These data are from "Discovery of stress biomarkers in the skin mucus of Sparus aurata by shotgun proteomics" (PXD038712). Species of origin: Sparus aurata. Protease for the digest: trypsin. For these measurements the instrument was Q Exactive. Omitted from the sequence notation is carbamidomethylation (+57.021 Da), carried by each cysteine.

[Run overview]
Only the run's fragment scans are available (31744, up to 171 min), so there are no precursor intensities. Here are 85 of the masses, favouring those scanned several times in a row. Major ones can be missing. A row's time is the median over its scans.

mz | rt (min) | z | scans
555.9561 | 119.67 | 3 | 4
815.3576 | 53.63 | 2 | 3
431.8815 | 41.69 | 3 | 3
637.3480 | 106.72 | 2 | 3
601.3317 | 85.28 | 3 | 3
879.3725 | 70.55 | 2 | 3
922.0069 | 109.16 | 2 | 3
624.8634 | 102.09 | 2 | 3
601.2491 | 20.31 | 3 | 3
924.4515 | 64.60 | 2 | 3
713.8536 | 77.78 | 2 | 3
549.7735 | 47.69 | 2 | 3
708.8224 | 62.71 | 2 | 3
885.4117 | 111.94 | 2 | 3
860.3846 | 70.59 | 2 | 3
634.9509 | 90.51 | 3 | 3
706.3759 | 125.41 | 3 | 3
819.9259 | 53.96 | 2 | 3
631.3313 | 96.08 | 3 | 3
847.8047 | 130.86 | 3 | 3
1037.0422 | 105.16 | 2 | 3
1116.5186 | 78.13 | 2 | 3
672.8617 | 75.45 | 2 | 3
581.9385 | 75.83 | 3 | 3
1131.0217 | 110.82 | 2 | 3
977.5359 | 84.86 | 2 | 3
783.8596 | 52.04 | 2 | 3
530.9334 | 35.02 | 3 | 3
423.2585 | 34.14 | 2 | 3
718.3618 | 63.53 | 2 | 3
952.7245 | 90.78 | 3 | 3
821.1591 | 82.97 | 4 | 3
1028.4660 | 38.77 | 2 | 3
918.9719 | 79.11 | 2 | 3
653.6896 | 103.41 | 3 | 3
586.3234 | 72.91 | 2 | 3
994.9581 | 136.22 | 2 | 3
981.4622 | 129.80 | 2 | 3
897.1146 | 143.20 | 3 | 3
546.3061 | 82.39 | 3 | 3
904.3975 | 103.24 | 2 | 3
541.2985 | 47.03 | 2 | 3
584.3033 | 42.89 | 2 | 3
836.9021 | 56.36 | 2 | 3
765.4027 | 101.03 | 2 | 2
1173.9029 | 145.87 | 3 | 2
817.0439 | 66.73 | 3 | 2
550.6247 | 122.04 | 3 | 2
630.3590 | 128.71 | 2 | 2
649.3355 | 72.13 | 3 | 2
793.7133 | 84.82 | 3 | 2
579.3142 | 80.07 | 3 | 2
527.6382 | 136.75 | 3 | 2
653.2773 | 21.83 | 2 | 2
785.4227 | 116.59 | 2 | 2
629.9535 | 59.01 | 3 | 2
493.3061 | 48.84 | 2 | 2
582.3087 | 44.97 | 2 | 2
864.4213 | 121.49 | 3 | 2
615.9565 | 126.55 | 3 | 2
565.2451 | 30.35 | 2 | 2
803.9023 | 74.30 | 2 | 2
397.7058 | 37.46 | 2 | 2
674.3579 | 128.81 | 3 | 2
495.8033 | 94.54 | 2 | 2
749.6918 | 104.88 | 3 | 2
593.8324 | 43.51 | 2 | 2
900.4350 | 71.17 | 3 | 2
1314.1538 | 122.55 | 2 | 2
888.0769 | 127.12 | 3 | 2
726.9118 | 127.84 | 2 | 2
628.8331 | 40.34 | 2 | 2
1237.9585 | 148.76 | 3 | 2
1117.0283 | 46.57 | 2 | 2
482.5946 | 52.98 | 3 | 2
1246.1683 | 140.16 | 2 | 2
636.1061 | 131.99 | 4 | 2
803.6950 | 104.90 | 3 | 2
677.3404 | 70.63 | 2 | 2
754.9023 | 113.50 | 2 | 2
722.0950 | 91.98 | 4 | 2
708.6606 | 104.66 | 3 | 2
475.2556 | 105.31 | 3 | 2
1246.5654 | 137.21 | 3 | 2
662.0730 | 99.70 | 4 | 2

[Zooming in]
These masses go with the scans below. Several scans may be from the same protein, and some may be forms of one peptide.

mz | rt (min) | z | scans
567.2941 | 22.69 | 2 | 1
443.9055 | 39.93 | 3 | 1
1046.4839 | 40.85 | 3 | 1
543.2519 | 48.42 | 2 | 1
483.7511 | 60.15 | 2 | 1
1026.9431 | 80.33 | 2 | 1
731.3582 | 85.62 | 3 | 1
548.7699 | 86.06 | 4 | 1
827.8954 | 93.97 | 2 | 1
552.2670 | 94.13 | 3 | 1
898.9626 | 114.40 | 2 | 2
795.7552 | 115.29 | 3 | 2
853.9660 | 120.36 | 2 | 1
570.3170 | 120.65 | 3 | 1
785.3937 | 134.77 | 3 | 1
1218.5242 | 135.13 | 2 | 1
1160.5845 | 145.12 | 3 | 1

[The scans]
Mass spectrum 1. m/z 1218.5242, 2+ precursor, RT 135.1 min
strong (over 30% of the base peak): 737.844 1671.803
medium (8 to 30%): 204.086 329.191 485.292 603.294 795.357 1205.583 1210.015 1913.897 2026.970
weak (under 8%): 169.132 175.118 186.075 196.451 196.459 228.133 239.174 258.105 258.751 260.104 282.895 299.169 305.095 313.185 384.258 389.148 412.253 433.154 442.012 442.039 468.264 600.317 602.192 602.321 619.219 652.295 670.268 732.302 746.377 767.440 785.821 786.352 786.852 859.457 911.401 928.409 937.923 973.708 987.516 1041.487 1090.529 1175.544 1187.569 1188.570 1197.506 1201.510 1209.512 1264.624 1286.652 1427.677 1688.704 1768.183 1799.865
Peaks accounted for: no ion series assigned
Likeliest peptide: no peptide assigned

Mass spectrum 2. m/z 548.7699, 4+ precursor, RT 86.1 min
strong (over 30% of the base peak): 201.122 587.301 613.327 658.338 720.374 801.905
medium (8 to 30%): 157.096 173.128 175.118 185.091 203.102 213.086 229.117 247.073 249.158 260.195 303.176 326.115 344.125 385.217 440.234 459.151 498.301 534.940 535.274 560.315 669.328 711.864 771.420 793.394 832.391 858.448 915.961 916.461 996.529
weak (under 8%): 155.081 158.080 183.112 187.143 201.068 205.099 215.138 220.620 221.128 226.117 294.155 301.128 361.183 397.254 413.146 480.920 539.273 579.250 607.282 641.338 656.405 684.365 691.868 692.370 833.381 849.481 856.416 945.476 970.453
Peaks accounted for: 175.118 = y1 +R | 303.176 = y2 +Q | 440.234 = y3 +H | 220.620 = y3(2+) | 587.301 = y4 +F | 294.155 = y4(2+) | 658.338 = y5 +A | 771.420 = y6 +L | 996.529 = y8 +PQ | 641.338 = y10(2+) +RE | 691.868 = y11(2+) +T | 720.374 = y12(2+) +G | 801.905 = y13(2+) +Y | 534.940 = y13(3+) | 858.448 = y14(2+) +I | 915.961 = y15(2+) +D | 711.864 = y12-NH3(2+) | 793.394 = y13-NH3(2+) | 213.086 = b2-H2O | 344.125 = b3-H2O | 459.151 = b4-H2O | 203.102 = a2 | 201.122 = DI-CO internal | 226.117 = PQ internal | 229.117 = DI internal | 247.073 = MD internal | 535.274 = y13(3+)+i | 692.370 = y11(2+)+i | 916.461 = y15(2+)+i
Likeliest peptide: ETMDIYGTREPQLAFHQR (prob. 99%)
Protein: 26S proteasome non-ATPase regulatory subunit 3 (PSMD3, A0A671WHM3)
Probably mixed in: RIDLDAGDNLYHLK, 3+, precursor 548.29. Ions: 260.195 = y2 | 385.217 = b3 | 397.254 = y3 | 498.301 = b4 | 560.315 = y4 | 613.327 = b5 | 684.365 = b6 | 856.416 = b8 | 970.453 = b9

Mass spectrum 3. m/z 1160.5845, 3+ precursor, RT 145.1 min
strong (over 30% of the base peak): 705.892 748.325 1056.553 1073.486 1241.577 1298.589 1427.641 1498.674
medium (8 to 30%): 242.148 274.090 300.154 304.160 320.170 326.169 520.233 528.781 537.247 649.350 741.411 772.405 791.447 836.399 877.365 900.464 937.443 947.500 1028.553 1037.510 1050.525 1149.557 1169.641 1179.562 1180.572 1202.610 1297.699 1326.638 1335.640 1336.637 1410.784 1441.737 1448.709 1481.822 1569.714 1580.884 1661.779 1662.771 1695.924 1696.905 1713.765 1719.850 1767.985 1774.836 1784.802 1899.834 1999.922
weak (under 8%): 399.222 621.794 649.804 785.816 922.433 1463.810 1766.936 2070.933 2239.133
Peaks accounted for: 304.160 = y2 +ER | 520.233 = y4 +SE | 748.325 = y6 +PM | 877.365 = y7 +E | 1073.486 = y9 +PV | 537.247 = y9(2+) | 1241.577 = y11 +PA | 1298.589 = y12 +G | 649.804 = y12(2+) | 1427.641 = y13 +E | 1498.674 = y14 +A | 1569.714 = y15 +A | 1713.765 = y17 +GS | 1784.802 = y18 +A | 1899.834 = y19 +D | 320.170 = b2 +RY | 772.405 = b6 | 900.464 = b7 +Q | 1056.553 = b9 +GV | 528.781 = b9(2+) | 1169.641 = b10 +L | 1297.699 = b11 +Q | 649.350 = b11(2+) | 1410.784 = b12 +L | 705.892 = b12(2+) | 1481.822 = b13 +A | 741.411 = b13(2+) | 1580.884 = b14 +V | 1766.936 = b16 +DA | 2239.133 = b22 | 1463.810 = b13-H2O | 1028.553 = a9 | 242.148 = LQ internal | 326.169 = PVE internal | 399.222 = LAVD internal
Likeliest peptide: RYPQNLQGVLQLAVDAGSAAEGPAPVEPMSEER (prob. 99%)
Protein: Hsp70-binding protein 1 (HSPBP1, A0A671VRU3)

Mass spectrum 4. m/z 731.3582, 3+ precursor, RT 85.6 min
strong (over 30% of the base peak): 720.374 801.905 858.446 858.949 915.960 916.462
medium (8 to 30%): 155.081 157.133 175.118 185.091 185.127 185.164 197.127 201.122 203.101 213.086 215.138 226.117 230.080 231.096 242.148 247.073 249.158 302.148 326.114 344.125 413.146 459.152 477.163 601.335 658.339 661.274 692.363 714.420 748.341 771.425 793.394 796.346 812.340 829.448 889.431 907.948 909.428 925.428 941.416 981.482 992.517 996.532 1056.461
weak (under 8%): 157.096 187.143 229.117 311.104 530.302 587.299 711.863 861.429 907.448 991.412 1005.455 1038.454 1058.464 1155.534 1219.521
Same neutral mass as scan 2, at another charge and at about the same time. The peaks in common include scan 2's y4, y5, y6, y8, y12(2+), y13(2+), y14(2+) and y15(2+).
Peaks accounted for: 175.118 = y1 +R | 587.299 = y4 +FHQ | 658.339 = y5 +A | 771.425 = y6 +L | 996.532 = y8 +PQ | 720.374 = y12(2+) | 801.905 = y13(2+) +Y | 858.446 = y14(2+) +I | 915.960 = y15(2+) +D | 981.482 = y16(2+) +M | 231.096 = b2 +ET | 477.163 = b4 +MD | 711.863 = y12-NH3(2+) | 793.394 = y13-NH3(2+) | 907.448 = y15-NH3(2+) | 213.086 = b2-H2O | 344.125 = b3-H2O | 459.152 = b4-H2O | 203.101 = a2 | 157.133 = LA-CO internal | 185.127 = LA internal | 201.122 = DI-CO internal | 226.117 = PQ internal | 229.117 = DI internal | 242.148 = QL internal | 247.073 = MD internal | 858.949 = y14(2+)+i | 907.948 = y15-NH3(2+)+i | 916.462 = y15(2+)+i
Likeliest peptide: ETMDIYGTREPQLAFHQR (prob. 99%)
Protein: 26S proteasome non-ATPase regulatory subunit 3 (PSMD3, A0A671WHM3)

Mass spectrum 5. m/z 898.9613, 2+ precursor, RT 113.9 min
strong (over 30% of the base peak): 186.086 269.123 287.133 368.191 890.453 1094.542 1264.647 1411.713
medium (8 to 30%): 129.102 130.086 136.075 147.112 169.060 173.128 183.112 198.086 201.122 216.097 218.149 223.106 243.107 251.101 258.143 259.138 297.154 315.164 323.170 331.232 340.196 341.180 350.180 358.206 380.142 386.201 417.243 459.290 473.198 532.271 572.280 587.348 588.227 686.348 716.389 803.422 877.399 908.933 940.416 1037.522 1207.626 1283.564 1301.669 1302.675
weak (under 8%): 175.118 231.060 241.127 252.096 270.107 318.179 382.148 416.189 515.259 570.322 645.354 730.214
Peaks accounted for: 147.112 = y1 +K | 218.149 = y2 +A | 331.232 = y3 +L | 459.290 = y4 +Q | 587.348 = y5 +Q | 716.389 = y6 +E | 803.422 = y7 +S | 890.453 = y8 +S | 1037.522 = y9 +F | 1094.542 = y10 +G | 1207.626 = y11 +L | 1264.647 = y12 +G | 1411.713 = y13 +F | 186.086 = b2 +AN | 287.133 = b3 +T | 386.201 = b4 +V | 129.102 = y1-H2O | 130.086 = y1-NH3 | 201.122 = y2-NH3 | 570.322 = y5-NH3 | 169.060 = b2-NH3 | 269.123 = b3-H2O | 270.107 = b3-NH3 | 368.191 = b4-H2O | 515.259 = b5-H2O | 572.280 = b6-H2O | 686.348 = b7-NH3 | 259.138 = a3 | 358.206 = a4 | 198.086 = NT-H2O internal | 216.097 = NT internal | 297.154 = NTV-H2O internal | 315.164 = NTV internal | 318.179 = FGL internal | 473.198 = SEQQ internal
Likeliest peptide: ANTVFGLGFSSEQQLAK (prob. 99%)
Protein: Homer scaffold protein 2 (HOMER2, A0A671Y710)

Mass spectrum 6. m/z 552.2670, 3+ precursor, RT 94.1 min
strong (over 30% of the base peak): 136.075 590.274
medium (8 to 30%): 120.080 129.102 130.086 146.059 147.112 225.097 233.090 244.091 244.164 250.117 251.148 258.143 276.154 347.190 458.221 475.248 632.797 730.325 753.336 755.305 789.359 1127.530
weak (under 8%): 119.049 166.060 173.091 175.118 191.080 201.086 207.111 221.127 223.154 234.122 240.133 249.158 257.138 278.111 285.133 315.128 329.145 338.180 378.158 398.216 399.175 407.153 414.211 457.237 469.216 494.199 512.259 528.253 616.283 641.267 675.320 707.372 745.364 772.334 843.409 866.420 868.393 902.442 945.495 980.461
Peaks accounted for: 147.112 = y1 +K | 276.154 = y2 +E | 347.190 = y3 +A | 475.248 = y4 +Q | 590.274 = y5 +D | 753.336 = y6 +Y | 866.420 = y7 +L | 980.461 = y8 +N | 1127.530 = y9 +F | 632.797 = y10(2+) +H | 278.111 = b2 +NY | 528.253 = b4 +LH | 675.320 = b5 +F | 789.359 = b6 +N | 902.442 = b7 +L | 129.102 = y1-H2O | 130.086 = y1-NH3 | 258.143 = y2-H2O | 457.237 = y4-H2O | 458.221 = y4-NH3 | 772.334 = b6-NH3 | 250.117 = a2 | 173.091 = AE-CO internal | 201.086 = AE internal | 223.154 = LH-CO internal | 244.091 = DQ internal | 251.148 = LH internal | 257.138 = HF-CO internal | 285.133 = HF internal | 315.128 = DQA internal | 329.145 = QAE internal | 398.216 = LHF internal | 399.175 = HFN internal | 407.153 = YDQ internal | 414.211 = YLH internal | 512.259 = LHFN internal | 120.080 = Imm-F | 136.075 = Imm-Y
Likeliest peptide: NYLHFNLYDQAEK (prob. 99%)
Protein: 26S proteasome non-ATPase regulatory subunit 3 (PSMD3, A0A671WHM3)

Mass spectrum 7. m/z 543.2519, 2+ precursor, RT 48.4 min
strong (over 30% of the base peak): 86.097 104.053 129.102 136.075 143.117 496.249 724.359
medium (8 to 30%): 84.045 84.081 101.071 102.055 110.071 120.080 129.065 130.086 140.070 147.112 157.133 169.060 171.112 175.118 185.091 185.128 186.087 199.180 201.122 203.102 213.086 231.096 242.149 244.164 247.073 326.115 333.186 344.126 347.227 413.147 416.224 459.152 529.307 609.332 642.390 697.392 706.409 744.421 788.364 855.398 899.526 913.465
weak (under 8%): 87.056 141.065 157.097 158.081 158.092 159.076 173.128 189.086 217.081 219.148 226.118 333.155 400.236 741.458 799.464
Peaks accounted for: 175.118 = y1 +R | 333.186 = y3 +GT | 496.249 = y4 +Y | 609.332 = y5 +I | 724.359 = y6 +D | 855.398 = y7 +M | 231.096 = b2 +ET | 158.092 = y1-NH3 | 213.086 = b2-H2O | 344.126 = b3-H2O | 459.152 = b4-H2O | 102.055 = a1 | 203.102 = a2 | 141.065 = GT-H2O internal | 159.076 = GT internal | 247.073 = MD internal | 84.045 = Imm-E-H2O | 86.097 = Imm-L/I | 104.053 = Imm-M | 136.075 = Imm-Y
Likeliest peptide: ETMDIYGTR (prob. 99%)
Protein: 26S proteasome non-ATPase regulatory subunit 3 (PSMD3, A0A671WHM3)

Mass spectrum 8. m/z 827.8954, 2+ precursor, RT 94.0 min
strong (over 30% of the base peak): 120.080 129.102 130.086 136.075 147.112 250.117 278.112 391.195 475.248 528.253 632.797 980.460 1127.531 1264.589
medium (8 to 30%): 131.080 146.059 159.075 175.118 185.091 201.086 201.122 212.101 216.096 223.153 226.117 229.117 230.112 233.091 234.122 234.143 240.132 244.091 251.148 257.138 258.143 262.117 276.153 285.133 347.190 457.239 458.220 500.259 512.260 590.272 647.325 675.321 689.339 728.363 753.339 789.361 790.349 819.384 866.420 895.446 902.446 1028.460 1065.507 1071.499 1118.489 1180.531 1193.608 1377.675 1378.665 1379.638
Same neutral mass as scan 6, at another charge and at about the same time. Shared peaks include that scan's y3, y4, y5, y6, y7, y8, y9 and y10(2+).
Peaks accounted for: 147.112 = y1 +K | 276.153 = y2 +E | 347.190 = y3 +A | 475.248 = y4 +Q | 590.272 = y5 +D | 753.339 = y6 +Y | 866.420 = y7 +L | 980.460 = y8 +N | 1127.531 = y9 +F | 1264.589 = y10 +H | 632.797 = y10(2+) | 1377.675 = y11 +L | 689.339 = y11(2+) | 278.112 = b2 +NY | 391.195 = b3 +L | 528.253 = b4 +H | 675.321 = b5 +F | 789.361 = b6 +N | 902.446 = b7 +L | 1065.507 = b8 +Y | 1180.531 = b9 +D | 1379.638 = b11 +QA | 129.102 = y1-H2O | 130.086 = y1-NH3 | 258.143 = y2-H2O | 457.239 = y4-H2O | 458.220 = y4-NH3 | 250.117 = a2 | 500.259 = a4 | 647.325 = a5 | 819.384 = precursor-NH3(2+) | 201.086 = AE internal | 216.096 = DQ-CO internal | 223.153 = LH-CO internal | 234.122 = FN-CO internal | 244.091 = DQ internal | 251.148 = LH internal | 257.138 = HF-CO internal | 262.117 = FN internal | 285.133 = HF internal | 512.260 = LHFN internal | 120.080 = Imm-F | 136.075 = Imm-Y
Likeliest peptide: NYLHFNLYDQAEK (prob. 99%)
Protein: 26S proteasome non-ATPase regulatory subunit 3 (PSMD3, A0A671WHM3)

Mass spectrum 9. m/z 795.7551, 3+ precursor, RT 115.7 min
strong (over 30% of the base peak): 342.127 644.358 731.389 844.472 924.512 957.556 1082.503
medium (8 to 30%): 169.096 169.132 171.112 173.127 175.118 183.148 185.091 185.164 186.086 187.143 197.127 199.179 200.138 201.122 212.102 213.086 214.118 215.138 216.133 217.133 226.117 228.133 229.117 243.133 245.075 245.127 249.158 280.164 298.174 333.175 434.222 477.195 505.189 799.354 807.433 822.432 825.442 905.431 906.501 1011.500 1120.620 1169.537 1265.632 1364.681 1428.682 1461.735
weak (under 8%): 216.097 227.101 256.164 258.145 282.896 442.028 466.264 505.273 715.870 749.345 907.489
Peaks accounted for: no ion series assigned
Likeliest peptide: not identified

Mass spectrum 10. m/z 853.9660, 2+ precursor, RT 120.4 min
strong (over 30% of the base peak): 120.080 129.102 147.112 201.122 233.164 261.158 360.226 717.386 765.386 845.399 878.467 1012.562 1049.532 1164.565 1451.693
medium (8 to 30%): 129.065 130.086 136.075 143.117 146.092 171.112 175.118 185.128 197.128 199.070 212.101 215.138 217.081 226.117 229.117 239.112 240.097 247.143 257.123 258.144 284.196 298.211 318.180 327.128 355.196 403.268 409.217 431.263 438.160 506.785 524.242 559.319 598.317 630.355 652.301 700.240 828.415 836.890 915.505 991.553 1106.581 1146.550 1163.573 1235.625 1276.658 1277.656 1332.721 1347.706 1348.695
Peaks accounted for: 147.112 = y1 +K | 559.319 = y5 | 630.355 = y6 +A | 717.386 = y7 +S | 1049.532 = y10 +GFQ | 1163.573 = y11 +N | 1276.658 = y12 +L | 1347.706 = y13 +A | 261.158 = b2 +LF | 360.226 = b3 +V | 431.263 = b4 +A | 129.102 = y1-H2O | 130.086 = y1-NH3 | 828.415 = y8-NH3 | 1146.550 = y11-NH3 | 233.164 = a2 | 403.268 = a4 | 284.196 = VAL internal | 318.180 = FVA internal | 120.080 = Imm-F | 1277.656 = y12+i
Likeliest peptide: LFVALNGFQSAGNQLK (prob. 99%)
Protein: Very long-chain specific acyl-CoA dehydrogenase, mitochondrial (ACADVL, A0A671W870)

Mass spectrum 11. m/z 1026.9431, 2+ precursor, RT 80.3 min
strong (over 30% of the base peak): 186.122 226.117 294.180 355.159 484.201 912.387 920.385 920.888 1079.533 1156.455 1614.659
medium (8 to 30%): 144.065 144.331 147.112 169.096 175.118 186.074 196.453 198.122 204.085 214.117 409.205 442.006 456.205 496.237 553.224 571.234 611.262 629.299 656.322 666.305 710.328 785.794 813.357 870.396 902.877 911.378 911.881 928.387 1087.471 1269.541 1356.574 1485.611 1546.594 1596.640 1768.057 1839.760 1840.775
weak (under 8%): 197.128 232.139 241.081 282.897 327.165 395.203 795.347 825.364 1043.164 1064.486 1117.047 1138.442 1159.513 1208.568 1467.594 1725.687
Peaks accounted for: 147.112 = y1 +K | 294.180 = y2 +F | 409.205 = y3 +D | 496.237 = y4 +S | 611.262 = y5 +D | 710.328 = y6 +V | 825.364 = y7 +D | 912.387 = y8 +S | 1156.455 = y10 +ED | 1269.541 = y11 +L | 1356.574 = y12 +S | 1485.611 = y13 +E | 1614.659 = y14 +E | 1839.760 = y16 +PQ | 920.385 = y16(2+) | 214.117 = b2 +NV | 1138.442 = y10-H2O | 1467.594 = y13-H2O | 1596.640 = y14-H2O | 1725.687 = y15-NH3 | 911.378 = y16-H2O(2+) | 186.122 = a2 | 197.128 = VP internal | 198.122 = PQ-CO internal | 226.117 = PQ internal | 355.159 = PQE internal | 484.201 = PQEE internal | 571.234 = PQEES internal | 911.881 = y16-H2O(2+)+i | 920.888 = y16(2+)+i | 1840.775 = y16+i
Likeliest peptide: NVPQEESLEDSDVDSDFK (prob. 99%)
Protein: Importin subunit alpha (KPNA3, A0A671VGR3)

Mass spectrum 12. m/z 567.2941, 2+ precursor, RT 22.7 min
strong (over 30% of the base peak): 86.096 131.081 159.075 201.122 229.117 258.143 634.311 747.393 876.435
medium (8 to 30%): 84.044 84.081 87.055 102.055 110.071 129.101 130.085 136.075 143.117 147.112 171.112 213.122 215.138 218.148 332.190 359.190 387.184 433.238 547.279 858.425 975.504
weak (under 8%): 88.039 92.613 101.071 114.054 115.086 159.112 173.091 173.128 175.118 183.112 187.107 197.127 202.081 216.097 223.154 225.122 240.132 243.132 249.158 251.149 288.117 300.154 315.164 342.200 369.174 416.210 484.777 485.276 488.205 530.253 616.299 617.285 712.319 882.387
Peaks accounted for: 147.112 = y1 +K | 218.148 = y2 +A | 332.190 = y3 +N | 433.238 = y4 +T | 547.279 = y5 +N | 634.311 = y6 +S | 747.393 = y7 +L | 876.435 = y8 +E | 975.504 = y9 +V | 159.075 = b2 +SA | 258.143 = b3 +V | 387.184 = b4 +E | 129.101 = y1-H2O | 130.085 = y1-NH3 | 201.122 = y2-NH3 | 315.164 = y3-NH3 | 416.210 = y4-NH3 | 530.253 = y5-NH3 | 616.299 = y6-H2O | 617.285 = y6-NH3 | 858.425 = y8-H2O | 240.132 = b3-H2O | 369.174 = b4-H2O | 131.081 = a2 | 359.190 = a4 | 143.117 = AV-CO internal | 171.112 = AV internal | 202.081 = SN internal | 215.138 = EL-CO internal | 216.097 = NT internal | 225.122 = EL-H2O internal | 229.117 = VE internal | 243.132 = EL internal | 300.154 = AVE internal | 342.200 = VEL internal | 84.044 = Imm-E-H2O | 84.081 = Imm-K-NH3 | 86.096 = Imm-L/I | 87.055 = Imm-N | 102.055 = Imm-E
Likeliest peptide: SAVELSNTNAK (prob. 99%)
Protein: Homer scaffold protein 2 (HOMER2, A0A671Y710)

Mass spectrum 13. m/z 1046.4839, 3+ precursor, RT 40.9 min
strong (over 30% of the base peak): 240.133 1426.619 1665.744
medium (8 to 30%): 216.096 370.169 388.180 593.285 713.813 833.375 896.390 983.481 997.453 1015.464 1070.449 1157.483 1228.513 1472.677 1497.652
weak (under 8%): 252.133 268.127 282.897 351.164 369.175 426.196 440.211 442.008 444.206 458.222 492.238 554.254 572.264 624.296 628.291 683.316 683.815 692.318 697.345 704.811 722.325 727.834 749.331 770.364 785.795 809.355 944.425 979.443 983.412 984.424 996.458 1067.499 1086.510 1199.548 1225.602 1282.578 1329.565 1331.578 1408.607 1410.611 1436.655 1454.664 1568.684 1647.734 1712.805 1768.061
Peaks accounted for: 492.238 = y4 | 593.285 = y5 +T | 722.325 = y6 +E | 809.355 = y7 +S | 896.390 = y8 +S | 983.412 = y9 +S | 1070.449 = y10 +S | 1157.483 = y11 +S | 1228.513 = y12 +A | 1329.565 = y13 +T | 1426.619 = y14 +P | 713.813 = y14(2+) | 1497.652 = y15 +A | 749.331 = y15(2+) | 1568.684 = y16 +A | 1665.744 = y17 +P | 833.375 = y17(2+) | 388.180 = b4 | 572.264 = b6 +PS | 770.364 = b8 +PT | 944.425 = b10 +SS | 1015.464 = b11 +A | 1199.548 = b13 +PS | 1472.677 = b16 +TTA | 1408.607 = y14-H2O | 704.811 = y14-H2O(2+) | 1647.734 = y17-H2O | 370.169 = b4-H2O | 554.254 = b6-H2O | 997.453 = b11-H2O | 1282.578 = b14-H2O | 1454.664 = b16-H2O | 216.096 = SQ internal | 240.133 = APA internal | 444.206 = PTSSA internal | 458.222 = PSTTA internal | 984.424 = y9+i
Likeliest peptide: TASQPSPTSSAPSTTAPAAPTASSSSSETSTER (prob. 99%)
Protein: UV excision repair protein RAD23 (RAD23B, A0A671VE17)

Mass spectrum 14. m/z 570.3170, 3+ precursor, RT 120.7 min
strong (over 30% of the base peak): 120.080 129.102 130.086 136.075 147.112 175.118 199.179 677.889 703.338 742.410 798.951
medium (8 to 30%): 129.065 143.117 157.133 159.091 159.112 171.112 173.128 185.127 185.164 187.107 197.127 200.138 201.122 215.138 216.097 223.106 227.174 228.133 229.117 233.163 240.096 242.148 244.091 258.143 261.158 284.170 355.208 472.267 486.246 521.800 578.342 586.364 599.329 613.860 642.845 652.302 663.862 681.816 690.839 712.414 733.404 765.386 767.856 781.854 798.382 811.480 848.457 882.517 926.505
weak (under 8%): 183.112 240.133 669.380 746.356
Peaks accounted for: 147.112 = y1 +K | 284.170 = y2 +H | 355.208 = y3 +A | 486.246 = y4 +M | 599.329 = y5 +L | 712.414 = y6 +L | 811.480 = y7 +V | 882.517 = y8 +A | 171.112 = b2 +LG | 258.143 = b3 +S | 129.102 = y1-H2O | 130.086 = y1-NH3 | 240.133 = b3-H2O | 143.117 = a2
Likeliest peptide: LGSVNENLAVLLMAHK (prob. 99%)
Protein: Mitochondrial enolase superfamily member 1 (ENOSF1, A0A671VHM4)

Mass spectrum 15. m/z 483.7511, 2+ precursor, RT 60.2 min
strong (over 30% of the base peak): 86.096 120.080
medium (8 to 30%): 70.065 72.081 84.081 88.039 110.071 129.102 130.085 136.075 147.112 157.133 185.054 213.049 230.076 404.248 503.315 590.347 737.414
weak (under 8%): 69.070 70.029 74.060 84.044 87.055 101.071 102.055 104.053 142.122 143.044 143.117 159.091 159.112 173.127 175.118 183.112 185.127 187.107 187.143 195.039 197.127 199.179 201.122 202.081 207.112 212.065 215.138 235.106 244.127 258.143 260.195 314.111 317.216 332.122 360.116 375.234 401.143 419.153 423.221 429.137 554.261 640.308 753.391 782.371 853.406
Peaks accounted for: 147.112 = y1 +K | 260.195 = y2 +L | 317.216 = y3 +G | 404.248 = y4 +S | 503.315 = y5 +V | 590.347 = y6 +S | 737.414 = y7 +F | 230.076 = b2 +DN | 129.102 = y1-H2O | 130.085 = y1-NH3 | 212.065 = b2-H2O | 213.049 = b2-NH3 | 360.116 = b3-NH3 | 88.039 = a1 | 202.081 = a2 | 159.112 = SV-CO internal | 187.107 = SV internal | 207.112 = FS-CO internal | 235.106 = FS internal | 244.127 = VSG internal | 258.143 = SGL internal | 72.081 = Imm-V | 84.081 = Imm-K-NH3 | 86.096 = Imm-L/I | 87.055 = Imm-N | 120.080 = Imm-F
Likeliest peptide: DNFSVSGLK (prob. 90%)
Protein: UV excision repair protein RAD23 (RAD23B, A0A671VE17)

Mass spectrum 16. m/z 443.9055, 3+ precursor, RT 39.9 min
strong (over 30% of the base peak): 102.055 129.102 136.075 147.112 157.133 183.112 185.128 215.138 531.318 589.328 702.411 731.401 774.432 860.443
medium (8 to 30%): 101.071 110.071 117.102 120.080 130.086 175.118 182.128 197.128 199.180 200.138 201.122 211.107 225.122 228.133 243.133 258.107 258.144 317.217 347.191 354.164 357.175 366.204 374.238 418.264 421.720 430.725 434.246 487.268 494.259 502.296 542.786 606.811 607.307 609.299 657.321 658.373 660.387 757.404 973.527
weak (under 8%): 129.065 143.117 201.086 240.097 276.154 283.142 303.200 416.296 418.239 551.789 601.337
Peaks accounted for: 147.112 = y1 +K | 418.239 = y3 +RD | 531.318 = y4 +L | 731.401 = y6 +AE | 366.204 = y6(2+) | 860.443 = y7 +E | 430.725 = y7(2+) | 973.527 = y8 +L | 487.268 = y8(2+) | 551.789 = y9(2+) +E | 228.133 = b2 +VQ | 357.175 = b3 +E | 129.102 = y1-H2O | 130.086 = y1-NH3 | 421.720 = y7-H2O(2+) | 542.786 = y9-H2O(2+) | 606.811 = y10-H2O(2+) | 607.307 = y10-NH3(2+) | 211.107 = b2-NH3 | 200.138 = a2 | 101.071 = Imm-Q | 102.055 = Imm-E
Likeliest peptide: VQELEAELRDK (prob. 99%)
Protein: Homer scaffold protein 2 (HOMER2, A0A671Y710)

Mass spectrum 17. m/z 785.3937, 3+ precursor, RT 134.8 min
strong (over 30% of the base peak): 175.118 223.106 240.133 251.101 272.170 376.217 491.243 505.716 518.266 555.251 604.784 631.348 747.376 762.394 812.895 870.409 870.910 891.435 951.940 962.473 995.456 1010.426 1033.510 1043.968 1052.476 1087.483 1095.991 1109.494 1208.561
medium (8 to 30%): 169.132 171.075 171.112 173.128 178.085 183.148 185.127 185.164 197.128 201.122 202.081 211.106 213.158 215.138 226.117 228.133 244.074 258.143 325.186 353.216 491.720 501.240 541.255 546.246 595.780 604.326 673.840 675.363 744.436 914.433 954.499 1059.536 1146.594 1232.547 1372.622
Peaks accounted for: 376.217 = y3 +TQK | 491.243 = y4 +D | 604.326 = y5 +I | 675.363 = y6 +A | 762.394 = y7 +S | 891.435 = y8 +E | 962.473 = y9 +A | 1033.510 = y10 +A | 1146.594 = y11 +I | 1010.426 = b9 | 505.716 = b9(2+) | 1109.494 = b10 +V | 555.251 = b10(2+) | 1208.561 = b11 +V | 604.784 = b11(2+) | 258.143 = y2-NH3 | 546.246 = b10-H2O(2+) | 595.780 = b11-H2O(2+) | 171.112 = a2
Likeliest peptide: TPNAHTDSWVVIAAESAIDTQK (prob. 99%)
Protein: Ribonuclease H2 subunit B (RNASEH2B, A0A671V3P3)
Probably mixed in: YSNSYDMFMRGEEILSGAQR, 3+, precursor 785.36. Ions: 175.118 = y1 | 251.101 = b2 | 518.266 = y5 | 631.348 = y6 | 744.436 = y7 | 1059.536 = y10

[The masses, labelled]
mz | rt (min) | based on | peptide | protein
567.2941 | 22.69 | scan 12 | SAVELSNTNAK | HOMER2
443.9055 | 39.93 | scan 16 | VQELEAELRDK | HOMER2
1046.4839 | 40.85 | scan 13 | TASQPSPTSSAPSTTAPAAPTASSSSSETSTER | RAD23B
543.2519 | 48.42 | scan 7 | ETMDIYGTR | PSMD3
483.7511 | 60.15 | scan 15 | DNFSVSGLK | RAD23B
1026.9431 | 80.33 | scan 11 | NVPQEESLEDSDVDSDFK | KPNA3
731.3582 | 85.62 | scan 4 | ETMDIYGTREPQLAFHQR | PSMD3
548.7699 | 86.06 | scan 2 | ETMDIYGTREPQLAFHQR | PSMD3
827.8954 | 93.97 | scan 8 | NYLHFNLYDQAEK | PSMD3
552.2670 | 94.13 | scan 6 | NYLHFNLYDQAEK | PSMD3
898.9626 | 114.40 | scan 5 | ANTVFGLGFSSEQQLAK | HOMER2
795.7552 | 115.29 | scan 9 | unlabelled | -
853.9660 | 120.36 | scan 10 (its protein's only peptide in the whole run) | LFVALNGFQSAGNQLK | ACADVL (rests on one peptide)
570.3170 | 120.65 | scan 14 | LGSVNENLAVLLMAHK | ENOSF1
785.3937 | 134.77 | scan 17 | TPNAHTDSWVVIAAESAIDTQK | RNASEH2B
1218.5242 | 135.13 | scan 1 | unlabelled | -
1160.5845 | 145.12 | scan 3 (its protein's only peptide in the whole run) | RYPQNLQGVLQLAVDAGSAAEGPAPVEPMSEER | HSPBP1 (rests on one peptide)

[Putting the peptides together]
- Scans 2, 4, 6, 7 and 8: 3 peptides of 26S proteasome non-ATPase regulatory subunit 3 (PSMD3, A0A671WHM3). These scans cover residues 242-254 and 447-464 of its 519 residues.
- Scans 5, 12 and 16: 3 peptides of Homer scaffold protein 2 (HOMER2, A0A671Y710). These scans cover residues 82-98, 183-193 and 265-275 of its 366 residues.
- Scans 13 and 15: 2 peptides of UV excision repair protein RAD23 (RAD23B, A0A671VE17). These scans cover residues 37-45 and 79-111 of its 378 residues.